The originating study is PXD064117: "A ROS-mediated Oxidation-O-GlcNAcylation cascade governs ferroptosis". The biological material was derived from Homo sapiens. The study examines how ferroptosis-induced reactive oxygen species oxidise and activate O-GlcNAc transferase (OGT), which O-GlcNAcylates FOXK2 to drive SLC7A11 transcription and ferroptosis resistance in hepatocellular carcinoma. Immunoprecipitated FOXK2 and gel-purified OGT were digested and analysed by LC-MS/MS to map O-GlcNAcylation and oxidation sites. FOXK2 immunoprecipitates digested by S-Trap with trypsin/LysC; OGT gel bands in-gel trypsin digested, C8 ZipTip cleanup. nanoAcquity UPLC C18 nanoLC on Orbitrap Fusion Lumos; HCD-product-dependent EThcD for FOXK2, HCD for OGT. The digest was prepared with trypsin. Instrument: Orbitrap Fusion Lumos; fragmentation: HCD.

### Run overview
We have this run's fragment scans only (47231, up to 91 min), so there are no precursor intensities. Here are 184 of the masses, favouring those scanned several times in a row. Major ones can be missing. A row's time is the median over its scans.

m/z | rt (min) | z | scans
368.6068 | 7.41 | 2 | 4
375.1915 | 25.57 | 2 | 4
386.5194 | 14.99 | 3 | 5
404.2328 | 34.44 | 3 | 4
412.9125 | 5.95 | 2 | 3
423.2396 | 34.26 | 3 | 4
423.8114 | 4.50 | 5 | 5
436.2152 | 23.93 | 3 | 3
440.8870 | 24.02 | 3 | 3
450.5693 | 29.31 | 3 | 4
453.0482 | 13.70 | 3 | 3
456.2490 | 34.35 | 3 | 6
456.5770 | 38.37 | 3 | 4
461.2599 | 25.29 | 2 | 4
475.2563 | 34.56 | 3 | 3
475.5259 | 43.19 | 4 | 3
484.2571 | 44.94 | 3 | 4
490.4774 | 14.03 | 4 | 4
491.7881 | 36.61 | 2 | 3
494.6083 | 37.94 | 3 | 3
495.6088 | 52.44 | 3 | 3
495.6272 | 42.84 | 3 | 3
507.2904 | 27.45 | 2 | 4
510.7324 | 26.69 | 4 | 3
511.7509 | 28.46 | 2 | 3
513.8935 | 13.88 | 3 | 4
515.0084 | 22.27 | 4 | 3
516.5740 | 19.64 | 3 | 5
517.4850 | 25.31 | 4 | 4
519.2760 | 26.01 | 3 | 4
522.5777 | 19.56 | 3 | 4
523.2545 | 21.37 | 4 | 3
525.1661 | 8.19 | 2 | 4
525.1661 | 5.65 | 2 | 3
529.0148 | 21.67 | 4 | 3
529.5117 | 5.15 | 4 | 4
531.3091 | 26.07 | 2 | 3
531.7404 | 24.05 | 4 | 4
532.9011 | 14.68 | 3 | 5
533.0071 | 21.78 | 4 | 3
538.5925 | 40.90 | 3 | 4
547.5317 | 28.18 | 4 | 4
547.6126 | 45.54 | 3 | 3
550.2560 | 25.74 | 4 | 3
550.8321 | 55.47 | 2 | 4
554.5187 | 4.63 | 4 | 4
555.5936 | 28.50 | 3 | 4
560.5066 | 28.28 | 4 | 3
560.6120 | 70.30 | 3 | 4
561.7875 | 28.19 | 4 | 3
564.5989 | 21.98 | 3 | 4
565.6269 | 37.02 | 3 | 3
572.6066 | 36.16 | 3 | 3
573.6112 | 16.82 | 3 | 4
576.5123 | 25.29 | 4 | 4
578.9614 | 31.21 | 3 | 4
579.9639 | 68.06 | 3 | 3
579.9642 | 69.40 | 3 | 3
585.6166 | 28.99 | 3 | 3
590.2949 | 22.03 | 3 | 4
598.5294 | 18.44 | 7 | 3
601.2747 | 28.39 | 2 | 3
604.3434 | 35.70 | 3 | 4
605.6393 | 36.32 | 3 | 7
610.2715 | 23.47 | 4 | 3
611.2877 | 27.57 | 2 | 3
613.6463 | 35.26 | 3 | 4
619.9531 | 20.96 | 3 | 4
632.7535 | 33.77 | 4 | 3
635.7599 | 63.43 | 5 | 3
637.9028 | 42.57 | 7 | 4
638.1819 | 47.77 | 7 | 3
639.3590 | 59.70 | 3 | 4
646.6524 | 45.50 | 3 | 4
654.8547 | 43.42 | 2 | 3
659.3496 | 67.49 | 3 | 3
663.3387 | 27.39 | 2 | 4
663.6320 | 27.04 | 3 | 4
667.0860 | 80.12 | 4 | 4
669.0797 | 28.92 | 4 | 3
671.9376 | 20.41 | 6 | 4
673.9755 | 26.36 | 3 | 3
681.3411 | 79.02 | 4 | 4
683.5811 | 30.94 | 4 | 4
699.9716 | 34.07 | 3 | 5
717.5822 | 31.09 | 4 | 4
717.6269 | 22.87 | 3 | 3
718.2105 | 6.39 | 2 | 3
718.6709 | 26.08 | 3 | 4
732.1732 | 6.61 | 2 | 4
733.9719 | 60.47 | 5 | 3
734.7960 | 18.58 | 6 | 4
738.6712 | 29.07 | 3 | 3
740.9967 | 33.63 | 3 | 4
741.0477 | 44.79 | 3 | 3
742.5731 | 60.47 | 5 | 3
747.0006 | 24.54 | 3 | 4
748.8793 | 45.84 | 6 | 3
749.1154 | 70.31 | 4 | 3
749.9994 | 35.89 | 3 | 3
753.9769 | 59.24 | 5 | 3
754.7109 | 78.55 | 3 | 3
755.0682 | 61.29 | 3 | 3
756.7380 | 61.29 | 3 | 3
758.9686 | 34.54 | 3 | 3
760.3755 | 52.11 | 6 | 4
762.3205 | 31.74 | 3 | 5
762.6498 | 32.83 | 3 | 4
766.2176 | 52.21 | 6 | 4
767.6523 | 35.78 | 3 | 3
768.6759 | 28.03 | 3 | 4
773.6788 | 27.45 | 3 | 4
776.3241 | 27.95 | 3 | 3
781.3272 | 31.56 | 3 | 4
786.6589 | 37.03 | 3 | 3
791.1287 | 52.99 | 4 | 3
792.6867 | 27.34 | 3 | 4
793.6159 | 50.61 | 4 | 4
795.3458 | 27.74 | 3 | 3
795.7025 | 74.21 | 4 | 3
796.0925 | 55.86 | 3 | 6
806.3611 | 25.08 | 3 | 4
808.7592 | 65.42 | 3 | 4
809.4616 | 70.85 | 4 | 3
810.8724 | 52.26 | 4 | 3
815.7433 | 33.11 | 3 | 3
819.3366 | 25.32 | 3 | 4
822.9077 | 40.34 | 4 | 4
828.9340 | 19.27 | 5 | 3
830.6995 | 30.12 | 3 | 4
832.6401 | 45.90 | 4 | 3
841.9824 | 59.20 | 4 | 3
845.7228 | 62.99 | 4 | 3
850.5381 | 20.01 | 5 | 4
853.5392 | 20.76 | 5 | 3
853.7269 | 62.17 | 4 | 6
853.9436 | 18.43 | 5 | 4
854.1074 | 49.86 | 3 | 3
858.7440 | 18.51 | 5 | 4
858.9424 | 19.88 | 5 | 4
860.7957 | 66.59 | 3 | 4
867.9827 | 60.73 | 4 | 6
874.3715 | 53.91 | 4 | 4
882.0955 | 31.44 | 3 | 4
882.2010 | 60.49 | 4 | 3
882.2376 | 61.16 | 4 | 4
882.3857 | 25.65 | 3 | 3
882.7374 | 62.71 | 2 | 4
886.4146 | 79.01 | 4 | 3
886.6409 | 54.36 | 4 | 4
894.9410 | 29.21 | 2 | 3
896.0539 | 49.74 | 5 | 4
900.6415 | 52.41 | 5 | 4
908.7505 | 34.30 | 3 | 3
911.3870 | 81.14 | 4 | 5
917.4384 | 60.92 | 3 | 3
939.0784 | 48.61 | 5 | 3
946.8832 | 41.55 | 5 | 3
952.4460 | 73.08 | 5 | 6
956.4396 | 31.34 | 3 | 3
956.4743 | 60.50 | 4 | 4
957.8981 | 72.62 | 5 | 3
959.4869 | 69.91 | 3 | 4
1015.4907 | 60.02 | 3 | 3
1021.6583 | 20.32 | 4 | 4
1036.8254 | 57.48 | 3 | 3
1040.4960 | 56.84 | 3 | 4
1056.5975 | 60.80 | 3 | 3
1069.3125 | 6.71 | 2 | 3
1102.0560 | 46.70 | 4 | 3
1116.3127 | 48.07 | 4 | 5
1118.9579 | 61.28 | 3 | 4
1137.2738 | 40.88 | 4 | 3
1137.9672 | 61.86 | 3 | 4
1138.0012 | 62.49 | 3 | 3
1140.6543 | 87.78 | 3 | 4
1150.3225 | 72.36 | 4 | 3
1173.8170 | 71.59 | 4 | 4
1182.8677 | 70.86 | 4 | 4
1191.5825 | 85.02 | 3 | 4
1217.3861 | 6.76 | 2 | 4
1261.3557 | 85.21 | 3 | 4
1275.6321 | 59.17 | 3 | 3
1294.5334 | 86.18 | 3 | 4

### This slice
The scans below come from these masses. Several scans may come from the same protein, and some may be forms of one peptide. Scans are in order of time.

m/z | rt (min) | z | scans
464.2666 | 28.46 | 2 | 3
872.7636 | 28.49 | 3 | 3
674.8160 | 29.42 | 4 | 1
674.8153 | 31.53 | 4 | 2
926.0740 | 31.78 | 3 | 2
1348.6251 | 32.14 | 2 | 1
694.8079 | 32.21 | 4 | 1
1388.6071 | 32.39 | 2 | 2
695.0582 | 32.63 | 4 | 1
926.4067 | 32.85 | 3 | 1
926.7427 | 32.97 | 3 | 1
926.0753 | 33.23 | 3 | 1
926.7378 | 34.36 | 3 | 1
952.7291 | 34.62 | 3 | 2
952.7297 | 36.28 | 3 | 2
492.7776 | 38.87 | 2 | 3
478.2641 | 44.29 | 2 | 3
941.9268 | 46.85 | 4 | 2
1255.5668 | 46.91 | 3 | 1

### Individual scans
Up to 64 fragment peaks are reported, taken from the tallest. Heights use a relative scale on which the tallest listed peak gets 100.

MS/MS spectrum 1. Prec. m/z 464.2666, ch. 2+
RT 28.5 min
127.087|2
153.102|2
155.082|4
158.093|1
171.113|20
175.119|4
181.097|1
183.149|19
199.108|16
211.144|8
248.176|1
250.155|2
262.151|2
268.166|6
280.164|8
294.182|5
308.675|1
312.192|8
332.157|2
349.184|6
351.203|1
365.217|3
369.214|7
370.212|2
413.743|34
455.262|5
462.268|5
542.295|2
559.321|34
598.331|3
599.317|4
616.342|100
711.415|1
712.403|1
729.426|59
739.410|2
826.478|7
Interpreted peaks:
y1 +R 175.12
y2 +S 262.15
y3 +S 349.18
y4 +L 462.27
y5 +P 559.32
y5^2 280.16
y6 +G 616.34
y6^2 308.68
y7 +L 729.43
y7^2 365.22
y8 +P 826.48
y8^2 413.74
b2 +TP 199.11
b3 +L 312.19
b4 +G 369.21
y1-17 158.09
y3-17 332.16
y5-17 542.30
y6-18 598.33
y6-17 599.32
y7-18 711.42
y7-17 712.40
b2-18 181.10
b3-18 294.18
b4-18 351.20
a2 171.11
prec-18^2 455.26
int. GP-28 127.09
int. GP 155.08
int. PL-28 183.15
int. PL 211.14
int. PLG 268.17
First choice: TPLGPLSSR
Confidence: 99%
From: Forkhead box protein K2 (FOXK2, Q01167)

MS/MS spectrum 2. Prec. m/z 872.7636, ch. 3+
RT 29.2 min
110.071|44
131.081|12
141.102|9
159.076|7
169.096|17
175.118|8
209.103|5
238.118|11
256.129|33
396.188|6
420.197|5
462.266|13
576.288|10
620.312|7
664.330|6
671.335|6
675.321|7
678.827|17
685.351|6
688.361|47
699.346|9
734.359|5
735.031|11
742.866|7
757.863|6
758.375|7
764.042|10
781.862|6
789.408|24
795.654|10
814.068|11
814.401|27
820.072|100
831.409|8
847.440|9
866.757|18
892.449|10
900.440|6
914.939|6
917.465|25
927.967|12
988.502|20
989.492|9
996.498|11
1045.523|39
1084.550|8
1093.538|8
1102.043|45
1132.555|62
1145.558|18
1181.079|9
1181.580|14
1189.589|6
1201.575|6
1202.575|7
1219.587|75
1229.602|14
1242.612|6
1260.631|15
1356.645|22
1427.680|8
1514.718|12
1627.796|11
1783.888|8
Interpreted peaks:
y1 +R 175.12
y4 +SLS 462.27
y6 +PE 688.36
y7 +T 789.41
y8 +Q 917.47
y9 +A 988.50
y10 +G 1045.52
y11 +S 1132.56
y12 +S 1219.59
y13 +H 1356.65
y13^2 678.83
y14 +A 1427.68
y15 +S 1514.72
y15^2 757.86
y16 +L 1627.80
y16^2 814.40
y18 +GV 1783.89
y18^2 892.45
y19^2 +A 927.97
y20^2 +H 996.50
y22^2 +PN 1102.04
y23^2 +S 1145.56
y24^2 +A 1181.08
y25^2 +P 1229.60
y25^3 820.07
b2 +SA 159.08
b3 +P 256.13
b13 1189.59
b14 +A 1260.63
b15^2 +H 699.35
b16^2 +S 742.87
y6-17 671.34
y8-17 900.44
y12-18 1201.58
y22-17^2 1093.54
b3-18 238.12
b5-18 396.19
b12-18 1084.55
b14-18 1242.61
a2 131.08
prec-18^3 866.76
int. AP-28 141.10
int. AP 169.10
int. HA 209.10
int. PNHA 420.20
int. PNHAGV 576.29
imm. H 110.07
y24^2 M+1 1181.58
y12-18 M+1 1202.58
First choice: SAPASPNHAGVLSAHSSGAQTPESLSR
Confidence: 99%
From: Forkhead box protein K2 (FOXK2, Q01167)

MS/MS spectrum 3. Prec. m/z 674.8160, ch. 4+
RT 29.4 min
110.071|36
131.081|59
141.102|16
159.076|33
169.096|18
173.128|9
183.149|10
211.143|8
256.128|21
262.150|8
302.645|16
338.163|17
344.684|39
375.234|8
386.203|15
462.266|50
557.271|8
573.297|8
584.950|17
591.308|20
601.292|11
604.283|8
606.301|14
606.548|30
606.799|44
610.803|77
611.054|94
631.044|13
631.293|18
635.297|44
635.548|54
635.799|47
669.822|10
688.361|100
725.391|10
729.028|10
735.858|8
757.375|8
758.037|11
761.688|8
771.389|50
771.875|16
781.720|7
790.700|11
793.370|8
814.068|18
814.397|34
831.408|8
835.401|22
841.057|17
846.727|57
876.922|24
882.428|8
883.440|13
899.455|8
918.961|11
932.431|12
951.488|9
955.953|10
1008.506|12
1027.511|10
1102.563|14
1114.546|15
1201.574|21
Relative to scan 2, this peptide measures about 79.97 Da heavier. The peaks in common include that scan's b2, b3, y4 and y6. Moved by the same mass, divided by the ion's charge: scan 2's y18^2 to 932.43, y25^3 to 846.73.
Interpreted peaks:
y2 +SR 262.15
y3 +L 375.23
y4 +S 462.27
y5 +E 591.31
y6 +P 688.36
y6^2 344.68
y18^2 932.43
y22^3 761.69
y23^3 +S 790.70
y25^3 +PA 846.73
y25^4 635.30
b2 +SA 159.08
b3 +P 256.13
b12 1102.56
y5-18 573.30
y7-98^2 386.20
y8-98 899.46
y10-98 1027.51
y11-98 1114.55
y12-98 1201.57
y12-98^2 601.29
y13-98^2 669.82
y18-98^2 883.44
y19-98^2 918.96
b21-98^2 955.95
a2 131.08
int. AP-28 141.10
int. AP 169.10
int. PASPNH 604.28
imm. H 110.07
y25^4 M+1 635.55
y25^4 M+2 635.80
First choice: SAPASPNHAGVLSAHSSGAQT[+79.9663]PESLSR
Confidence: 98%
From: Forkhead box protein K2 (FOXK2, Q01167)

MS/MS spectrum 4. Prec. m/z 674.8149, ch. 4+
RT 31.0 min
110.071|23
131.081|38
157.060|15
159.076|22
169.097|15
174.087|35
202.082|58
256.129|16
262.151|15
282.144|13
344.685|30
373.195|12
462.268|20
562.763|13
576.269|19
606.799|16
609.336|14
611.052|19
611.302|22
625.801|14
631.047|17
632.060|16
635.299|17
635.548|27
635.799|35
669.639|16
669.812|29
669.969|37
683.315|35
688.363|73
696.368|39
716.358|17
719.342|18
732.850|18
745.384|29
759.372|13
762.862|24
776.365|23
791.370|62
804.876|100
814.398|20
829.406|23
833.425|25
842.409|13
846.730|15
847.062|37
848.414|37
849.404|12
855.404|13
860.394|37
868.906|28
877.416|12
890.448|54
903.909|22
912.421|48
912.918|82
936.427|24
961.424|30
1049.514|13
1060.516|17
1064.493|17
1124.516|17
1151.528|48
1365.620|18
Interpreted peaks:
y2 +SR 262.15
y4 +SL 462.27
y6 +PE 688.36
y6^2 344.69
y16^2 814.40
y25^3 846.73
y25^4 635.30
b2 +SA 159.08
b3 +P 256.13
a2 131.08
imm. H 110.07
y25^4 M+1 635.55
y25^4 M+2 635.80
y25^3 M+1 847.06
First choice: SAPAS[+79.9663]PNHAGVLSAHSSGAQTPESLSR
Confidence: 40%
Next best: other (prob. 60%)
From: Forkhead box protein K2 (FOXK2, Q01167), if the peptide is right

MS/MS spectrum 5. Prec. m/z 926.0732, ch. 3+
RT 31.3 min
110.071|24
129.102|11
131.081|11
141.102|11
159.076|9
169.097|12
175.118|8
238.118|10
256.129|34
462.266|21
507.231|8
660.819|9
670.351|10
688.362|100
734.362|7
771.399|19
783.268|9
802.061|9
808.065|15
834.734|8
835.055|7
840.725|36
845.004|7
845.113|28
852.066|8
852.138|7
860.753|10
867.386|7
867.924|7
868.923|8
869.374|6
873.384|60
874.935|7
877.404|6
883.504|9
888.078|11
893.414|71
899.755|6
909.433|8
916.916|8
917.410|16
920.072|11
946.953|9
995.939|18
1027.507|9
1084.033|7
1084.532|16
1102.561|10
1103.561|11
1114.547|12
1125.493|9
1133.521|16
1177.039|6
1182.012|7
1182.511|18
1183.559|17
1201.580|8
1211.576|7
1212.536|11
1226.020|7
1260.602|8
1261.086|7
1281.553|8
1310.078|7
Interpreted peaks:
y1 +R 175.12
y4 +SLS 462.27
y6 +PE 688.36
y7 +T[+79.9663] 869.37
y10 +GAQ 1125.49
y22^2 1182.01
b2 +SA 159.08
b3 +P 256.13
b12 1102.56
y6-18 670.35
y7-98 771.40
y10-98 1027.51
y11-98 1114.55
y12-98 1201.58
y12-18 1281.55
b3-18 238.12
b10-17 873.38
b21-98^2 995.94
a2 131.08
prec-98^3 893.41
prec-18^3 920.07
int. AP-28 141.10
int. AP 169.10
imm. H 110.07
b12 M+1 1103.56
y22^2 M+1 1182.51
First choice: SAPASPNHAGVLS[+79.9663]AHSSGAQT[+79.9663]PESLSR
Confidence: 50%
Next best: SAPASPNHAGVLSAHS[+79.9663]SGAQT[+79.9663]PESLSR (prob. 30%); other (prob. 20%)
The site of the modification is ambiguous.
From: Forkhead box protein K2 (FOXK2, Q01167), if the peptide is right

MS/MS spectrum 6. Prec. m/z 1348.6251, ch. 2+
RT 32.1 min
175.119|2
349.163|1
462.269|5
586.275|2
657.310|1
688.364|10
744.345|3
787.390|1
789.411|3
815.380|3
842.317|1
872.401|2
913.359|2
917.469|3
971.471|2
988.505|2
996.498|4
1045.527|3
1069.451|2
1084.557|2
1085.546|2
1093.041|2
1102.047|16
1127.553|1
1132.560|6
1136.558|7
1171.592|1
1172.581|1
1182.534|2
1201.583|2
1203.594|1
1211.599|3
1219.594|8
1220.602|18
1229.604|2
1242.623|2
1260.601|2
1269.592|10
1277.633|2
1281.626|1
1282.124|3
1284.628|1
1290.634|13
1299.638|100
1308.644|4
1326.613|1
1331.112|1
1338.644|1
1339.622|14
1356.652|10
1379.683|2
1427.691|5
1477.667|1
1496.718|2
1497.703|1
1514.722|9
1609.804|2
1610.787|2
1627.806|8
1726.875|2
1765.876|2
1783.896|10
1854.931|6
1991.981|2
Compared with scan 2, the neutral mass is about 79.97 Da heavier. Shared peaks include that scan's y12, y13, y14, y15, y16, y18, y20^2 and y22^2. Moved by the same mass, divided by the ion's charge: that scan's y25^2 to 1269.59.
Interpreted peaks:
y1 +R 175.12
y4 +SLS 462.27
y6 +PE 688.36
y7 +T 789.41
y8 +Q 917.47
y9 +A 988.51
y10 +G 1045.53
y11 +S 1132.56
y12 +S 1219.59
y13 +H 1356.65
y14 +A 1427.69
y15 +S 1514.72
y16 +L 1627.81
y17 +V 1726.88
y18 +G 1783.90
y19 +A 1854.93
y20 +H 1991.98
y20^2 996.50
y22^2 +PN 1102.05
y25^2 +PAS[+79.9663] 1269.59
b8 842.32
b9 +A 913.36
b11 +GV 1069.45
b12 +L 1182.53
b15 +SAH 1477.67
y12-18 1201.58
y13-18 1338.64
y15-18 1496.72
y15-17 1497.70
y16-18 1609.80
y18-18 1765.88
y22-18^2 1093.04
y23-98^2 1136.56
y25-98^2 1220.60
b8-98 744.35
b9-98 815.38
b10-98 872.40
b11-98 971.47
b12-98 1084.56
b13-98 1171.59
b14-98 1242.62
b15-98 1379.68
prec-98^2 1299.64
prec-18^2 1339.62
int. PNH 349.16
First choice: SAPAS[+79.9663]PNHAGVLSAHSSGAQTPESLSR
Confidence: 98%
From: Forkhead box protein K2 (FOXK2, Q01167)

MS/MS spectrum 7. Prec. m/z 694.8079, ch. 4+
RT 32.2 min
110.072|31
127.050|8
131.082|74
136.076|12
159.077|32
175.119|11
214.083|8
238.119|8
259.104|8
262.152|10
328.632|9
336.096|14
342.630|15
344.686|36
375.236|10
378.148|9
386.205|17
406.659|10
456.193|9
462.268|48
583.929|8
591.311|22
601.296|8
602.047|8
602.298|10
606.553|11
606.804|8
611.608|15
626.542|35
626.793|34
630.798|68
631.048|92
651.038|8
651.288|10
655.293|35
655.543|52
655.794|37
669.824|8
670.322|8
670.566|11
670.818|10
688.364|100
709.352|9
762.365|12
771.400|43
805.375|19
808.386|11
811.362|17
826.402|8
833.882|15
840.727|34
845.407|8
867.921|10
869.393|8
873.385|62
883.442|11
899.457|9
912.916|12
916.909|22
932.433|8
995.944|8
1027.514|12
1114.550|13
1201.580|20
Compared with scan 6, this peptide measures about 79.97 Da heavier. The peaks in common include that scan's y1, y4 and y6.
Interpreted peaks:
y1 +R 175.12
y2 +S 262.15
y3 +L 375.24
y4 +S 462.27
y5 +E 591.31
y6 +P 688.36
y6^2 344.69
y18^2 932.43
y25^3 873.39
y25^4 655.29
b2 +SA 159.08
y7-98 771.40
y7-98^2 386.21
y8-98 899.46
y10-98 1027.51
y11-98 1114.55
y12-98 1201.58
y12-98^2 601.30
y13-98^2 669.82
y18-98^2 883.44
b3-18 238.12
b21-98^2 995.94
a2 131.08
prec-98^4 670.32
int. PAS[+79.9663] 336.10
imm. H 110.07
y25^4 M+1 655.54
y25^4 M+2 655.79
First choice: SAPAS[+79.9663]PNHAGVLSAHSSGAQT[+79.9663]PESLSR
Confidence: 50%
Next best: SAPASPNHAGVLS[+79.9663]AHSSGAQT[+79.9663]PESLSR (prob. 15%); other (prob. 35%)
The site of the modification is ambiguous.
From: Forkhead box protein K2 (FOXK2, Q01167), if the peptide is right

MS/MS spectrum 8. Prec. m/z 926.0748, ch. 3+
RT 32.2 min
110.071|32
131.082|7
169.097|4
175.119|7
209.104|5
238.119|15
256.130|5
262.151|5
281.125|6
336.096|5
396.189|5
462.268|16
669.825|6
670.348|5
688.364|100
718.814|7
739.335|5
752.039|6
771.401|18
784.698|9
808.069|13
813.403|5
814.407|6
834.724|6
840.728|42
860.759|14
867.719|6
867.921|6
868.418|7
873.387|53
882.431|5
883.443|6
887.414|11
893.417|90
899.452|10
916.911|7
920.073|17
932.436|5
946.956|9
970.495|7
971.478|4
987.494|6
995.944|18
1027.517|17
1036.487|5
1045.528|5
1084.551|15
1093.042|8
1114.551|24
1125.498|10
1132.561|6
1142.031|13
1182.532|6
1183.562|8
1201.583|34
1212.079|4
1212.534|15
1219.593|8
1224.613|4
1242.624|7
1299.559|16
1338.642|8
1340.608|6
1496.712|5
Compared with scan 6, this peptide measures about 79.97 Da heavier. Shared peaks include scan 6's b12, y1, y4 and y6. Shifted by that mass, divided by the ion's charge: that scan's y10 to 1125.50, y11 to 1212.53, y12 to 1299.56, y20^2 to 1036.49, y22^2 to 1142.03.
Interpreted peaks:
y1 +R 175.12
y2 +S 262.15
y4 +SL 462.27
y6 +PE 688.36
y10 1125.50
y11 +S 1212.53
y12 +S 1299.56
y13^2 +H 718.81
y18^2 932.44
y20^2 +HA 1036.49
y22^2 +PN 1142.03
y25^3 +PAS[+79.9663] 873.39
b3 +SAP 256.13
b12 1182.53
b14 +SA 1340.61
b15^2 +H 739.34
y6-18 670.35
y7-98 771.40
y9-98 970.50
y10-98 1027.52
y11-98 1114.55
y12-98 1201.58
y13-98 1338.64
y13-98^2 669.83
y15-98 1496.71
y18-98^2 883.44
y20-98^2 987.49
y22-98^2 1093.04
b3-18 238.12
b5-98 396.19
b11-98 971.48
b12-98 1084.55
b14-98 1242.62
b21-98^2 995.94
a2 131.08
prec-98^3 893.42
prec-18^3 920.07
int. AP 169.10
int. HA 209.10
int. PAS[+79.9663] 336.10
imm. H 110.07
First choice: SAPAS[+79.9663]PNHAGVLSAHSSGAQT[+79.9663]PESLSR
Confidence: 85%
Next best: S[+79.9663]APASPNHAGVLSAHSSGAQT[+79.9663]PESLSR (prob. 5%)
The site of the modification is ambiguous.
From: Forkhead box protein K2 (FOXK2, Q01167)

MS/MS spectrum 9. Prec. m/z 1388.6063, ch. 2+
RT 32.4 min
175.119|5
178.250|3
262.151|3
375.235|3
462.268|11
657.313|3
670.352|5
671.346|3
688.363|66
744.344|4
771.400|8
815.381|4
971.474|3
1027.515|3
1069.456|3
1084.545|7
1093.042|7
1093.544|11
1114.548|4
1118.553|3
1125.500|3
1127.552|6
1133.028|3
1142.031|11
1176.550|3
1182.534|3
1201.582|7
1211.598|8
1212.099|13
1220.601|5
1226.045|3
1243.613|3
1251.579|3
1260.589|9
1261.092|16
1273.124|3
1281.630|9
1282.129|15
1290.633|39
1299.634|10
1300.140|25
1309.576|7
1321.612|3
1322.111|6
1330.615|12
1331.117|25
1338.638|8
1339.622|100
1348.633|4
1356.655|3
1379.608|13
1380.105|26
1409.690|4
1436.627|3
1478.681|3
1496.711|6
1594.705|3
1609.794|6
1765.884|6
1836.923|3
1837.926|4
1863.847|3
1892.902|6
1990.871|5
Same neutral mass as scan 8, in a different charge state and at about the same time. Recurring here: that scan's b12, y1, y2, y4, y6, y10 and y22^2.
Interpreted peaks:
y1 +R 175.12
y2 +S 262.15
y3 +L 375.24
y4 +S 462.27
y6 +PE 688.36
y10 1125.50
y13 +HSS 1436.63
y15 +SA 1594.71
y18 +GVL 1863.85
y22^2 1142.03
y25^2 +PAS[+79.9663] 1309.58
b11 1069.46
b12 +L 1182.53
y6-18 670.35
y6-17 671.35
y7-98 771.40
y10-98 1027.52
y11-98 1114.55
y12-98 1201.58
y13-98 1338.64
y14-98 1409.69
y15-98 1496.71
y16-98 1609.79
y18-98 1765.88
y19-98 1836.92
y22-98^2 1093.04
y22-18^2 1133.03
y23-98^2 1176.55
y25-98^2 1260.59
b8-98 744.34
b9-98 815.38
b11-98 971.47
b12-98 1084.55
b21-98 1990.87
prec-98^2 1339.62
prec-18^2 1379.61
prec-17^2 1380.11
y22-98^2 M+1 1093.54
y25-98^2 M+1 1261.09
y19-98 M+1 1837.93
First choice: SAPAS[+79.9663]PNHAGVLSAHSSGAQT[+79.9663]PESLSR
Confidence: 98%
From: Forkhead box protein K2 (FOXK2, Q01167)

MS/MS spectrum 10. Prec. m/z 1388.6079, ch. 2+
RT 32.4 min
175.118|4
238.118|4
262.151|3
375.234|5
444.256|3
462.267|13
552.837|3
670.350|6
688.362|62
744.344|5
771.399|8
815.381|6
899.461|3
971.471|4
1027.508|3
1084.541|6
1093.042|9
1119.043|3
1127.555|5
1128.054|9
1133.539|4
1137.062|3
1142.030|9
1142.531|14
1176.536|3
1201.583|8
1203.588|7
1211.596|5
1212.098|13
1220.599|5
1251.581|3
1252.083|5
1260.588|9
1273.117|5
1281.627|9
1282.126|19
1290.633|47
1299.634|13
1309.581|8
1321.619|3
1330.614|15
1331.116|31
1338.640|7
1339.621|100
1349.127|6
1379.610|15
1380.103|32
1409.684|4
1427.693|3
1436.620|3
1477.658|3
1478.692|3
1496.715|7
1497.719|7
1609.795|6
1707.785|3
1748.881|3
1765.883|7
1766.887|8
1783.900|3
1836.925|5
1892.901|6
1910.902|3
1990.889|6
The same neutral mass as scan 8, in a different charge state and at about the same time. The peaks in common include that scan's y1, y2, y4, y6 and y22^2.
Interpreted peaks:
y1 +R 175.12
y2 +S 262.15
y3 +L 375.23
y4 +S 462.27
y6 +PE 688.36
y13 1436.62
y16 +LSA 1707.79
y22^2 1142.03
y25^2 +PAS[+79.9663] 1309.58
b15 1477.66
y4-18 444.26
y6-18 670.35
y7-98 771.40
y8-98 899.46
y10-98 1027.51
y12-98 1201.58
y13-98 1338.64
y14-98 1409.68
y15-98 1496.72
y16-98 1609.80
y18-98 1765.88
y19-98 1836.93
y22-98^2 1093.04
y23-98^2 1176.54
y25-98^2 1260.59
b3-18 238.12
b8-98 744.34
b9-98 815.38
b11-98 971.47
b21-98 1990.89
prec-98^2 1339.62
prec-18^2 1379.61
prec-17^2 1380.10
y22^2 M+1 1142.53
y15-98 M+1 1497.72
y18-98 M+1 1766.89
First choice: SAPAS[+79.9663]PNHAGVLSAHSSGAQT[+79.9663]PESLSR
Confidence: 95%
From: Forkhead box protein K2 (FOXK2, Q01167)

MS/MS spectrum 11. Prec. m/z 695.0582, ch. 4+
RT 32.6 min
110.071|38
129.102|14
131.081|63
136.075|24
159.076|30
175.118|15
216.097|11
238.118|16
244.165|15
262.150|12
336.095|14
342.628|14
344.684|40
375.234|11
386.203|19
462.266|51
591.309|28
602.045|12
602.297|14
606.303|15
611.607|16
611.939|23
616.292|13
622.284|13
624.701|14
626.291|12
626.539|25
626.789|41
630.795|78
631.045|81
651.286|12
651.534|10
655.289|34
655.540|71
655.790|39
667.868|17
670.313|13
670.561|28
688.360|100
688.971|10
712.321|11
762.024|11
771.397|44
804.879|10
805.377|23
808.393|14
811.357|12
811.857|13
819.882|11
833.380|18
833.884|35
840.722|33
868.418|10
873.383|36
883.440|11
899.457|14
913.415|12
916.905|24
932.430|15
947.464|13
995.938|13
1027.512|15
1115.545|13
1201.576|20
Interpreted peaks:
y1 +R 175.12
y2 +S 262.15
y3 +L 375.23
y4 +S 462.27
y5 +E 591.31
y6 +P 688.36
y6^2 344.68
y18^2 932.43
y25^3 873.38
y25^4 655.29
b2 +SA 159.08
y7-98 771.40
y7-98^2 386.20
y8-98 899.46
y10-98 1027.51
y12-98 1201.58
y18-98^2 883.44
b3-18 238.12
b21-98^2 995.94
a2 131.08
prec-98^4 670.31
int. SGA 216.10
int. PAS[+79.9663] 336.10
imm. H 110.07
y25^4 M+1 655.54
y25^4 M+2 655.79
prec-98^4 M+1 670.56
First choice: SAPAS[+79.9663]PNHAGVLSAHSSGAQT[+79.9663]PESLSR isolated at M+1
Confidence: 60%
Next best: SAPASPNHAGVLS[+79.9663]AHSSGAQT[+79.9663]PESLSR isolated at M+1 (prob. 20%); other (prob. 20%)
The site of the modification is ambiguous.
From: Forkhead box protein K2 (FOXK2, Q01167), if the peptide is right

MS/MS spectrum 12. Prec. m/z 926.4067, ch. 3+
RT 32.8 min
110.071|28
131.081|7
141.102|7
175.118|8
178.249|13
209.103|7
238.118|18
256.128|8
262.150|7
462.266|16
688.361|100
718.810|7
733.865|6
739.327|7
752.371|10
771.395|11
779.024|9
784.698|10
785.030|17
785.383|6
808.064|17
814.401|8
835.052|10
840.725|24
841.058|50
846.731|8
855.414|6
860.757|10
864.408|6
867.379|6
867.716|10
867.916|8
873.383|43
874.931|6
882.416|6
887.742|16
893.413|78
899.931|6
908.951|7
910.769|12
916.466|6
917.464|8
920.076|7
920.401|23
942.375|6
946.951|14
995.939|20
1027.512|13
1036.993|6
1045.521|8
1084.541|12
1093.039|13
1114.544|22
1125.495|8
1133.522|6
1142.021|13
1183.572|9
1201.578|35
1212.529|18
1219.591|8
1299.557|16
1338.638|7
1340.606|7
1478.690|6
Interpreted peaks:
y1 +R 175.12
y2 +S 262.15
y4 +SL 462.27
y6 +PE 688.36
y10 1125.50
y11 +S 1212.53
y12 +S 1299.56
y13^2 +H 718.81
y22^2 1142.02
y25^3 +PAS[+79.9663] 873.38
b3 +SAP 256.13
b14 1340.61
b15^2 +H 739.33
y7-98 771.40
y10-98 1027.51
y11-98 1114.54
y12-98 1201.58
y13-98 1338.64
y22-98^2 1093.04
y22-17^2 1133.52
b3-18 238.12
b12-98 1084.54
b16-98^2 733.87
b21-98^2 995.94
a2 131.08
prec-98^3 893.41
prec-18^3 920.08
prec-17^3 920.40
int. HA 209.10
imm. H 110.07
First choice: SAPAS[+79.9663]PNHAGVLSAHSSGAQT[+79.9663]PESLSR isolated at M+1
Confidence: 80%
Next best: S[+79.9663]APASPNHAGVLSAHSSGAQT[+79.9663]PESLSR isolated at M+1 (prob. 5%); other (prob. 15%)
The site of the modification is ambiguous.
From: Forkhead box protein K2 (FOXK2, Q01167)

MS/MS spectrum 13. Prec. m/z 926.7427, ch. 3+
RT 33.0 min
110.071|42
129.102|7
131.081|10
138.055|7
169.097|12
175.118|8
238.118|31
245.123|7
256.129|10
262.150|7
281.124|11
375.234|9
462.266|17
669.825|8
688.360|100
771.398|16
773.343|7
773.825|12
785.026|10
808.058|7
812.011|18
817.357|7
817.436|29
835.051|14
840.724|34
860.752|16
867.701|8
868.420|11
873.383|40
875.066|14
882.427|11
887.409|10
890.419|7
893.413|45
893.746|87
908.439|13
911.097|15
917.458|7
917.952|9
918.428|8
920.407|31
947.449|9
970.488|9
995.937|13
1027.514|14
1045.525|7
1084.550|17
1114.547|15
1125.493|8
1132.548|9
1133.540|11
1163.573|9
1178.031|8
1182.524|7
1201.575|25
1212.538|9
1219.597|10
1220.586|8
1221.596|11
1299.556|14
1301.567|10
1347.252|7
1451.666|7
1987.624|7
Interpreted peaks:
y1 +R 175.12
y2 +S 262.15
y3 +L 375.23
y4 +S 462.27
y6 +PE 688.36
y10 1125.49
y12 +SS 1299.56
y25^3 873.38
b3 +SAP 256.13
b12 1182.52
y2-17 245.12
y7-98 771.40
y9-98 970.49
y10-98 1027.51
y11-98 1114.55
y12-98 1201.58
y13-98^2 669.83
b3-18 238.12
b12-98 1084.55
b17-18^2 817.36
b21-98^2 995.94
a2 131.08
prec-98^3 893.41
int. AP 169.10
imm. H 110.07
prec-98^3 M+1 893.75
First choice: SAPAS[+79.9663]PNHAGVLSAHSSGAQT[+79.9663]PESLSR isolated at M+2
Confidence: 80%
Next best: SAPASPNHAGVLS[+79.9663]AHSSGAQT[+79.9663]PESLSR isolated at M+2 (prob. 10%); S[+79.9663]APASPNHAGVLSAHSSGAQT[+79.9663]PESLSR isolated at M+2 (prob. 5%)
The site of the modification is ambiguous.
From: Forkhead box protein K2 (FOXK2, Q01167)

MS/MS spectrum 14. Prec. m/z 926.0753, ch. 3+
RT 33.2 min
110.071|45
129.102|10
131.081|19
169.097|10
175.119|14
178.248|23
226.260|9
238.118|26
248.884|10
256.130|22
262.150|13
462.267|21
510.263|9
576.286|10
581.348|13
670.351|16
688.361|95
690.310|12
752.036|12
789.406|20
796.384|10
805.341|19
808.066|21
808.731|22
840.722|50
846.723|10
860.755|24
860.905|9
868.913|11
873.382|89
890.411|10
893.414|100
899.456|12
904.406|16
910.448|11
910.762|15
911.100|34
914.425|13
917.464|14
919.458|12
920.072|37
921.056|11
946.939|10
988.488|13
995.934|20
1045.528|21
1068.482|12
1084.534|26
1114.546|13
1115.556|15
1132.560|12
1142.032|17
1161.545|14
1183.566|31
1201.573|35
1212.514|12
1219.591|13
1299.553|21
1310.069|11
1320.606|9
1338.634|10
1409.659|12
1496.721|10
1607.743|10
Interpreted peaks:
y1 +R 175.12
y2 +S 262.15
y4 +SL 462.27
y6 +PE 688.36
y7 +T 789.41
y8 +Q 917.46
y9 +A 988.49
y10 +G 1045.53
y11 +S[+79.9663] 1212.51
y12 +S 1299.55
y22^2 1142.03
y25^3 +PAS[+79.9663] 873.38
b3 +SAP 256.13
y6-18 670.35
y8-18 899.46
y11-98 1114.55
y12-98 1201.57
y13-98 1338.63
y14-98 1409.66
y15-98 1496.72
b3-18 238.12
b12-98 1084.53
b21-98^2 995.93
a2 131.08
prec-98^3 893.41
prec-18^3 920.07
int. AP 169.10
int. PNHAGV 576.29
imm. H 110.07
y11-98 M+1 1115.56
First choice: SAPAS[+79.9663]PNHAGVLSAHSS[+79.9663]GAQTPESLSR
Confidence: 40%
Next best: SAPAS[+79.9663]PNHAGVLSAHS[+79.9663]SGAQTPESLSR (prob. 25%); SAPASPNHAGVLS[+79.9663]AHSS[+79.9663]GAQTPESLSR (prob. 15%); SAPASPNHAGVLS[+79.9663]AHS[+79.9663]SGAQTPESLSR (prob. 5%); other (prob. 15%)
The site of the modification is ambiguous.
From: Forkhead box protein K2 (FOXK2, Q01167)

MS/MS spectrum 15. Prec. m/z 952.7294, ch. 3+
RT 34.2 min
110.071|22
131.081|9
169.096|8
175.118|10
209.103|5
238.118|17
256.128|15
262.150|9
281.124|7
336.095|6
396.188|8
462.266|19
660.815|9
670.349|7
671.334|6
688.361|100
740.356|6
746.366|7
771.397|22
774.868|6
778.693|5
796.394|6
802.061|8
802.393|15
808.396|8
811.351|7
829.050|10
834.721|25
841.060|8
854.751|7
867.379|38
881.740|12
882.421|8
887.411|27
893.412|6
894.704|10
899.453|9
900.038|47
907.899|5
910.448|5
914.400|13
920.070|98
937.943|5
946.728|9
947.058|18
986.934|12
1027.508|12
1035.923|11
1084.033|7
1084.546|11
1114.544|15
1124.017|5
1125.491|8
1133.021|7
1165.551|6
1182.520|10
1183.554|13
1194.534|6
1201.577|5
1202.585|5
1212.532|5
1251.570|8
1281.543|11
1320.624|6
Compared with scan 8, the neutral mass is about 79.96 Da heavier. Recurring here: that scan's b3, b12, y1, y2, y4, y6, y10 and y11. Moved by the same mass, divided by the ion's charge: scan 8's y25^3 to 900.04.
Interpreted peaks:
y1 +R 175.12
y2 +S 262.15
y4 +SL 462.27
y6 +PE 688.36
y10 1125.49
y11 +S 1212.53
y25^3 900.04
b3 +SAP 256.13
b12 1182.52
y6-18 670.35
y6-17 671.33
y7-98 771.40
y8-98 899.45
y10-98 1027.51
y11-98 1114.54
y12-98 1201.58
y12-18 1281.54
y22-98^2 1133.02
b3-18 238.12
b5-98 396.19
b12-98 1084.55
b21-98^2 1035.92
a2 131.08
prec-98^3 920.07
prec-18^3 946.73
prec-17^3 947.06
int. AP 169.10
int. HA 209.10
int. PAS[+79.9663] 336.10
imm. H 110.07
y12-98 M+1 1202.59
First choice: SAPAS[+79.9663]PNHAGVLS[+79.9663]AHSSGAQT[+79.9663]PESLSR
Confidence: 55%
Next best: SAPAS[+79.9663]PNHAGVLSAHS[+79.9663]SGAQT[+79.9663]PESLSR (prob. 30%); S[+79.9663]APASPNHAGVLS[+79.9663]AHSSGAQT[+79.9663]PESLSR (prob. 5%)
The site of the modification is ambiguous.
From: Forkhead box protein K2 (FOXK2, Q01167)

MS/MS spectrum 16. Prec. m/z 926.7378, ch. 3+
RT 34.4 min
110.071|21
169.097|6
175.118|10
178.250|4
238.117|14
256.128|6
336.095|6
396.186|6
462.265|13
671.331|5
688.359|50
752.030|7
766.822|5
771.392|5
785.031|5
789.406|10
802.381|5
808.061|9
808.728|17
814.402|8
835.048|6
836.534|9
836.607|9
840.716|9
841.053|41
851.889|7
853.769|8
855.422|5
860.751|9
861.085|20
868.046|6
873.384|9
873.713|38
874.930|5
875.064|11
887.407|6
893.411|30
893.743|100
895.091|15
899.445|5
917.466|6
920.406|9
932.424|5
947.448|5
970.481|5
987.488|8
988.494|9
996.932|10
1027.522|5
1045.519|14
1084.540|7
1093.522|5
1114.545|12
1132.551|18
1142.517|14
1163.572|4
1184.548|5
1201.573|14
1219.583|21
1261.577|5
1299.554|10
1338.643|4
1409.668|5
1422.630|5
Interpreted peaks:
y1 +R 175.12
y4 +SLS 462.27
y6 +PE 688.36
y7 +T 789.41
y8 +Q 917.47
y9 +A 988.49
y10 +G 1045.52
y11 +S 1132.55
y12 +S 1219.58
y18^2 932.42
y22^2 1142.52
y25^3 +PAS[+79.9663] 873.71
b3 +SAP 256.13
y6-17 671.33
y7-18 771.39
y8-18 899.45
y9-18 970.48
y10-18 1027.52
y11-18 1114.55
y12-18 1201.57
y13-18 1338.64
y14-18 1409.67
y20-98^2 987.49
y22-98^2 1093.52
b3-18 238.12
b5-98 396.19
b10-98 873.38
prec-98^3 893.74
int. AP 169.10
int. PAS[+79.9663] 336.10
imm. H 110.07
First choice: SAPAS[+79.9663]PN[+0.9840]HAGVLS[+79.9663]AHSSGAQTPESLSR isolated at M+1
Confidence: 90%
From: Forkhead box protein K2 (FOXK2, Q01167)

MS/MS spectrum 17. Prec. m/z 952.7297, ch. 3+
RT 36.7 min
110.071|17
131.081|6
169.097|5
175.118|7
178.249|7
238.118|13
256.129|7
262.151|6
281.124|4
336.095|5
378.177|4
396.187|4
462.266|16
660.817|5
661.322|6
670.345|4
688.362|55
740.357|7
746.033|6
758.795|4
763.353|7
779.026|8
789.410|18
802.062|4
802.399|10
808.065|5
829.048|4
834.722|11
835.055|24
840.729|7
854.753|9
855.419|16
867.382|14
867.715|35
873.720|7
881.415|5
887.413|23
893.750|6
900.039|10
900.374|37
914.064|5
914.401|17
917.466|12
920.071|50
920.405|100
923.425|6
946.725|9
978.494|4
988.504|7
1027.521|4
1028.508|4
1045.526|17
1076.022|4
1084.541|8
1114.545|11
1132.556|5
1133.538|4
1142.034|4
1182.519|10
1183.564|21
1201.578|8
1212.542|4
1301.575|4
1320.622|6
Interpreted peaks:
y1 +R 175.12
y2 +S 262.15
y4 +SL 462.27
y6 +PE 688.36
y7 +T 789.41
y8 +Q 917.47
y9 +A 988.50
y10 +G 1045.53
y11 +S 1132.56
y25^3 900.04
b3 +SAP 256.13
b12 1182.52
y6-18 670.35
y10-18 1027.52
y10-17 1028.51
y11-18 1114.55
y12-98 1201.58
y18-98^2 923.43
b3-18 238.12
b5-98 396.19
a2 131.08
prec-98^3 920.07
prec-18^3 946.73
int. PAS[+79.9663] 336.10
imm. H 110.07
prec-98^3 M+1 920.41
First choice: SAPAS[+79.9663]PNHAGVLS[+79.9663]AHS[+79.9663]SGAQTPESLSR
Confidence: 50%
Next best: S[+79.9663]APASPNHAGVLS[+79.9663]AHS[+79.9663]SGAQTPESLSR (prob. 15%); SAPAS[+79.9663]PNHAGVLS[+79.9663]AHSS[+79.9663]GAQTPESLSR (prob. 15%); SAPAS[+79.9663]PNHAGVLSAHS[+79.9663]S[+79.9663]GAQTPESLSR (prob. 5%)
The site of the modification is ambiguous.
From: Forkhead box protein K2 (FOXK2, Q01167)

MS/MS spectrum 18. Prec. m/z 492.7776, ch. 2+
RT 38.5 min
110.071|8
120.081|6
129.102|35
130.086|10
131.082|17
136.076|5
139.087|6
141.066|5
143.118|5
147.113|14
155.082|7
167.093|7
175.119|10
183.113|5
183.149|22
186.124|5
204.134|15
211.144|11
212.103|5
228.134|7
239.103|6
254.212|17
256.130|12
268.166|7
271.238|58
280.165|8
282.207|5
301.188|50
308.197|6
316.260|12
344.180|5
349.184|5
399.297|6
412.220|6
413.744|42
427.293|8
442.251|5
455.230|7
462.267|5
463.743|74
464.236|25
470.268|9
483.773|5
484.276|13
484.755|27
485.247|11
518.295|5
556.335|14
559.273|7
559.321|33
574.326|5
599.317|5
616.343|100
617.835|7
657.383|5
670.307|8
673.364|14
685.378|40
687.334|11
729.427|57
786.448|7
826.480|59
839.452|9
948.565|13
Compared with scan 1, the neutral mass is about 57.02 Da heavier. Shared peaks include scan 1's y3, y4, y5, y5^2, y6, y7, y8 and y8^2. Shifted by that mass: that scan's b2 to 256.13.
Interpreted peaks:
y1 +R 175.12
y3 +SS 349.18
y4 +L 462.27
y5 +P 559.32
y5^2 280.17
y6 +G 616.34
y7 +L 729.43
y8 +P 826.48
y8^2 413.74
b2 +[+57.0215]-TP 256.13
y6-17 599.32
a1 131.08
a2 228.13
prec-18^2 483.77
int. PLG 268.17
First choice: [+57.0215]-TPLGPLSSR
Confidence: 80%
Next best: other (prob. 20%)
From: Forkhead box protein K2 (FOXK2, Q01167), if the peptide is right

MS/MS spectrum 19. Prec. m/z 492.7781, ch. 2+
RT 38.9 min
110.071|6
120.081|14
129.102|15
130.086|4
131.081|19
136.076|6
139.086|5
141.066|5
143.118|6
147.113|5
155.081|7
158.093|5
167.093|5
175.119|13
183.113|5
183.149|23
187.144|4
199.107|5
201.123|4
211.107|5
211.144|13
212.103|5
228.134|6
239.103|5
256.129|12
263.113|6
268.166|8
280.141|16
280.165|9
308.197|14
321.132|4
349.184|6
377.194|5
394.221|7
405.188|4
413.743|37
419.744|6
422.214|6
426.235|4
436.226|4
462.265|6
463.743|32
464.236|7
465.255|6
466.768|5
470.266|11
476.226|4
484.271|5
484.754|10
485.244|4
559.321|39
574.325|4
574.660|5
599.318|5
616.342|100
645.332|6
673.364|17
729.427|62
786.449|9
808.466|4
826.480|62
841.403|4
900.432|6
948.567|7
Compared with scan 1, this peptide measures about 57.02 Da heavier. Recurring here: that scan's y3, y4, y5, y5^2, y6, y7, y8 and y8^2. Moved by the same mass: scan 1's b2 to 256.13, b4 to 426.24.
Interpreted peaks:
y1 +R 175.12
y3 +SS 349.18
y4 +L 462.27
y5 +P 559.32
y5^2 280.17
y6 +G 616.34
y7 +L 729.43
y8 +P 826.48
y8^2 413.74
b2 +[+57.0215]-TP 256.13
b4 +LG 426.24
y1-17 158.09
y6-17 599.32
y8-18 808.47
a1 131.08
a2 228.13
int. GP 155.08
int. LS-18 183.11
int. PL-28 183.15
int. LS 201.12
int. PL 211.14
int. PLG 268.17
First choice: [+57.0215]-TPLGPLSSR
Confidence: 85%
Next best: other (prob. 15%)
From: Forkhead box protein K2 (FOXK2, Q01167)

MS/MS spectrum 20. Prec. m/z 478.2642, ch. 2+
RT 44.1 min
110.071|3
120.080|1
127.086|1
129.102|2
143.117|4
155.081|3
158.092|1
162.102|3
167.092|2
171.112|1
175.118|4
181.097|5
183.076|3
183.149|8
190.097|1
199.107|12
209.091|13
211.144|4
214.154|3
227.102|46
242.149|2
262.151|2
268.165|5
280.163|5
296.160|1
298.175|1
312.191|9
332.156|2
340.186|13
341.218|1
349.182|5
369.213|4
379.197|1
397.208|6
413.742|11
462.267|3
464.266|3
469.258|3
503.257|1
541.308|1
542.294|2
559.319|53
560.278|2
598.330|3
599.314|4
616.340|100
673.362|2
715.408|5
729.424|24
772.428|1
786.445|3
Against scan 1, this peptide measures about 28.00 Da heavier. Shared peaks include scan 1's y2, y3, y4, y5, y5^2, y6, y7 and y8^2. Shifted by that mass: that scan's b2 to 227.10, b3 to 340.19, b4 to 397.21.
Interpreted peaks:
y1 +R 175.12
y2 +S 262.15
y3 +S 349.18
y4 +L 462.27
y5 +P 559.32
y5^2 280.16
y6 +G 616.34
y7 +L 729.42
y8^2 +P 413.74
b2 +[+27.9949]-TP 227.10
b3 +L 340.19
b4 +G 397.21
y1-17 158.09
y3-17 332.16
y5-18 541.31
y5-17 542.29
y6-18 598.33
y6-17 599.31
b2-18 209.09
b4-18 379.20
a2 199.11
a3 312.19
a4 369.21
prec-18^2 469.26
int. GP-28 127.09
int. LG-28 143.12
int. GP 155.08
int. LG 171.11
int. PL-28 183.15
int. PL 211.14
int. PLG 268.17
int. PLS 298.18
First choice: [+27.9949]-TPLGPLSSR
Confidence: 90%
From: Forkhead box protein K2 (FOXK2, Q01167)

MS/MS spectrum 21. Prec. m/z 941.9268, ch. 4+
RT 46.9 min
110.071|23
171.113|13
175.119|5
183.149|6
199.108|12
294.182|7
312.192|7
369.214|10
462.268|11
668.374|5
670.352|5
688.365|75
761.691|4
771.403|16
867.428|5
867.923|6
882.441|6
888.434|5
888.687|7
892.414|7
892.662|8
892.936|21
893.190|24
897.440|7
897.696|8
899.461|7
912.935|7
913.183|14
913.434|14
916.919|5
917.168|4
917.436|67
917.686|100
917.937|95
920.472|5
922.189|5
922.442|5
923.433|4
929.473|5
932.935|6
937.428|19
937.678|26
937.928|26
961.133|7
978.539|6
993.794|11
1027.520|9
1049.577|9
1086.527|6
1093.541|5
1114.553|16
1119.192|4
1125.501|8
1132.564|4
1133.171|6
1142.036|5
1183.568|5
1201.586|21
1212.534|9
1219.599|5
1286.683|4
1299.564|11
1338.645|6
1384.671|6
Interpreted peaks:
y1 +R 175.12
y4 +SLS 462.27
y6 +PE 688.37
y10 1125.50
y11 +S 1212.53
y12 +S 1299.56
y22^2 1142.04
y22^3 761.69
b2 +TP 199.11
b3 +L 312.19
b4 +G 369.21
b28^3 923.43
y6-18 670.35
y7-98 771.40
y8-98 899.46
y10-98 1027.52
y11-98 1114.55
y12-98 1201.59
y13-98 1338.65
b3-18 294.18
b10-98 978.54
b11-98 1049.58
b14-98 1384.67
a2 171.11
prec-98^4 917.44
prec-18^4 937.43
prec-17^4 937.68
imm. H 110.07
prec-98^4 M+1 917.69
prec-98^4 M+2 917.94
prec-17^4 M+1 937.93
First choice: TPLGPLSSRS[+79.9663]APAS[+79.9663]PNHAGVLSAHSSGAQT[+79.9663]PESLSR
Confidence: 30%
Next best: TPLGPLS[+79.9663]SRSAPAS[+79.9663]PNHAGVLSAHSSGAQT[+79.9663]PESLSR (prob. 20%); TPLGPLSS[+79.9663]RSAPAS[+79.9663]PNHAGVLSAHSSGAQT[+79.9663]PESLSR (prob. 20%); TPLGPLSSRSAPAS[+79.9663]PNHAGVLS[+79.9663]AHSSGAQT[+79.9663]PESLSR (prob. 5%); other (prob. 25%)
The site of the modification is ambiguous.
From: Forkhead box protein K2 (FOXK2, Q01167), if the peptide is right

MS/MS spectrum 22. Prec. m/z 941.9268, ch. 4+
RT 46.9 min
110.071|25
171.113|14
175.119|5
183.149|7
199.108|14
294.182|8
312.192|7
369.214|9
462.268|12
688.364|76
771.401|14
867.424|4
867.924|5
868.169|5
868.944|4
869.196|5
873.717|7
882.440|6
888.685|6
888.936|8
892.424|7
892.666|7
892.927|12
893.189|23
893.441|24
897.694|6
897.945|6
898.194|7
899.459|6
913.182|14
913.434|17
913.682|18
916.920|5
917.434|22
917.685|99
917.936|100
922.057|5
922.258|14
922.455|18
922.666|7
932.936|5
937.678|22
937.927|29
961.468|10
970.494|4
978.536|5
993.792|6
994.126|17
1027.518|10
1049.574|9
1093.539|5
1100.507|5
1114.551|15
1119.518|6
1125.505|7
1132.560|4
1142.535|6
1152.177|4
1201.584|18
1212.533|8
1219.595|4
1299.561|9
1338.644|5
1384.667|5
Interpreted peaks:
y1 +R 175.12
y4 +SLS 462.27
y6 +PE 688.36
y10 1125.51
y11 +S 1212.53
y12 +S 1299.56
b2 +TP 199.11
b3 +L 312.19
b4 +G 369.21
y7-98 771.40
y8-98 899.46
y9-98 970.49
y10-98 1027.52
y11-98 1114.55
y12-98 1201.58
y13-98 1338.64
b3-18 294.18
b10-98 978.54
b11-98 1049.57
b14-98 1384.67
a2 171.11
prec-98^4 917.43
prec-17^4 937.68
imm. H 110.07
prec-17^4 M+1 937.93
First choice: TPLGPLSSRS[+79.9663]APAS[+79.9663]PNHAGVLSAHSSGAQT[+79.9663]PESLSR
Confidence: 35%
Next best: TPLGPLS[+79.9663]SRSAPAS[+79.9663]PNHAGVLSAHSSGAQT[+79.9663]PESLSR (prob. 25%); TPLGPLSS[+79.9663]RSAPAS[+79.9663]PNHAGVLSAHSSGAQT[+79.9663]PESLSR (prob. 25%); other (prob. 15%)
The site of the modification is ambiguous.
From: Forkhead box protein K2 (FOXK2, Q01167), if the peptide is right

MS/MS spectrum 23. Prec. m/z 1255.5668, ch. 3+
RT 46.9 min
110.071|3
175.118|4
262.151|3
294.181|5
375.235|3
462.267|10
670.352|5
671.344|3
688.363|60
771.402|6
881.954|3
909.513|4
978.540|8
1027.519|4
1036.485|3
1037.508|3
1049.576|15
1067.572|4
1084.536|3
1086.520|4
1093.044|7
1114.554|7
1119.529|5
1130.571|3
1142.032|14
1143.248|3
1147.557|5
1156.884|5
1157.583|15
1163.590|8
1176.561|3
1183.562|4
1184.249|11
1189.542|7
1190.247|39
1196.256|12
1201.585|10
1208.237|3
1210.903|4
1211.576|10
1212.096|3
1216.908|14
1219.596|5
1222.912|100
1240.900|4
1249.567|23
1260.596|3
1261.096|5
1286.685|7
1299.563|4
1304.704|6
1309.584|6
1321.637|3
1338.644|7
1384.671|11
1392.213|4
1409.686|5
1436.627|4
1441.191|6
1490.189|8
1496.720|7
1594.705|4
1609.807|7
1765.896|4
Compared with scan 8, this peptide measures about 988.48 Da heavier. Recurring here: scan 8's y1, y2, y4, y6, y12, y20^2 and y22^2.
Interpreted peaks:
y1 +R 175.12
y2 +S 262.15
y3 +L 375.24
y4 +S 462.27
y6 +PE 688.36
y12 1299.56
y13 +H 1436.63
y15 +SA 1594.71
y20^2 1036.49
y22^2 +PN 1142.03
y25^2 +PAS[+79.9663] 1309.58
y34^3 1189.54
b9 909.51
b11 +S[+79.9663]A 1147.56
y6-18 670.35
y6-17 671.34
y7-98 771.40
y10-98 1027.52
y11-98 1114.55
y12-98 1201.59
y13-98 1338.64
y14-98 1409.69
y15-98 1496.72
y16-98 1609.81
y18-98 1765.90
y22-98^2 1093.04
y23-98^2 1176.56
y25-98^2 1260.60
b3-18 294.18
b10-98 978.54
b11-98 1049.58
b14-98 1384.67
b30-98^2 1490.19
prec-98^3 1222.91
prec-18^3 1249.57
imm. H 110.07
y25-98^2 M+1 1261.10
First choice: TPLGPLSSRS[+79.9663]APAS[+79.9663]PNHAGVLSAHSSGAQT[+79.9663]PESLSR
Confidence: 90%
From: Forkhead box protein K2 (FOXK2, Q01167)

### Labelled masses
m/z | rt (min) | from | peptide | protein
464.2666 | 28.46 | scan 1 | TPLGPLSSR | FOXK2
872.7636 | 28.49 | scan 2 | SAPASPNHAGVLSAHSSGAQTPESLSR | FOXK2
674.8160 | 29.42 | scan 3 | SAPASPNHAGVLSAHSSGAQT[+79.9663]PESLSR | FOXK2
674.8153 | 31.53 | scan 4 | SAPAS[+79.9663]PNHAGVLSAHSSGAQTPESLSR (only a guess) | FOXK2, if the peptide is right
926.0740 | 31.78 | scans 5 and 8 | SAPAS[+79.9663]PNHAGVLSAHSSGAQT[+79.9663]PESLSR (site uncertain) | FOXK2
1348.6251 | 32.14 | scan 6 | SAPAS[+79.9663]PNHAGVLSAHSSGAQTPESLSR | FOXK2
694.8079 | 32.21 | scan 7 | SAPAS[+79.9663]PNHAGVLSAHSSGAQT[+79.9663]PESLSR (uncertain) | FOXK2, if the peptide is right
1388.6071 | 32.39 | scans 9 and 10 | SAPAS[+79.9663]PNHAGVLSAHSSGAQT[+79.9663]PESLSR | FOXK2
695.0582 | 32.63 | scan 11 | SAPAS[+79.9663]PNHAGVLSAHSSGAQT[+79.9663]PESLSR isolated at M+1 (uncertain) | FOXK2, if the peptide is right
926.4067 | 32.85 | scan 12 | SAPAS[+79.9663]PNHAGVLSAHSSGAQT[+79.9663]PESLSR isolated at M+1 (site uncertain) | FOXK2
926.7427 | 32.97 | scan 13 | SAPAS[+79.9663]PNHAGVLSAHSSGAQT[+79.9663]PESLSR isolated at M+2 (site uncertain) | FOXK2
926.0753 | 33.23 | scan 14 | SAPAS[+79.9663]PNHAGVLSAHSS[+79.9663]GAQTPESLSR (site uncertain) | FOXK2
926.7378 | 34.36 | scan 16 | SAPAS[+79.9663]PN[+0.9840]HAGVLS[+79.9663]AHSSGAQTPESLSR isolated at M+1 | FOXK2
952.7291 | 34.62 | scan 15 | SAPAS[+79.9663]PNHAGVLS[+79.9663]AHSSGAQT[+79.9663]PESLSR (site uncertain) | FOXK2
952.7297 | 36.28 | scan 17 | SAPAS[+79.9663]PNHAGVLS[+79.9663]AHS[+79.9663]SGAQTPESLSR (site uncertain) | FOXK2
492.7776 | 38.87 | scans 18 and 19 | [+57.0215]-TPLGPLSSR | FOXK2
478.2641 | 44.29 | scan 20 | [+27.9949]-TPLGPLSSR | FOXK2
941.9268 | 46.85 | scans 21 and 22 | TPLGPLSSRS[+79.9663]APAS[+79.9663]PNHAGVLSAHSSGAQT[+79.9663]PESLSR (only a guess) | FOXK2, if the peptide is right
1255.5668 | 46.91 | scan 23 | TPLGPLSSRS[+79.9663]APAS[+79.9663]PNHAGVLSAHSSGAQT[+79.9663]PESLSR | FOXK2

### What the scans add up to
- Scans 1, 2, 3, 6, 8, 9, 10, 12, 13, 14, 15, 16, 17, 19, 20 and 23: 3 peptides of Forkhead box protein K2 (FOXK2, Q01167). These scans cover residues 360-395 of its 660 residues. Scans 4, 5, 7, 11, 18, 21 and 22 may belong here too.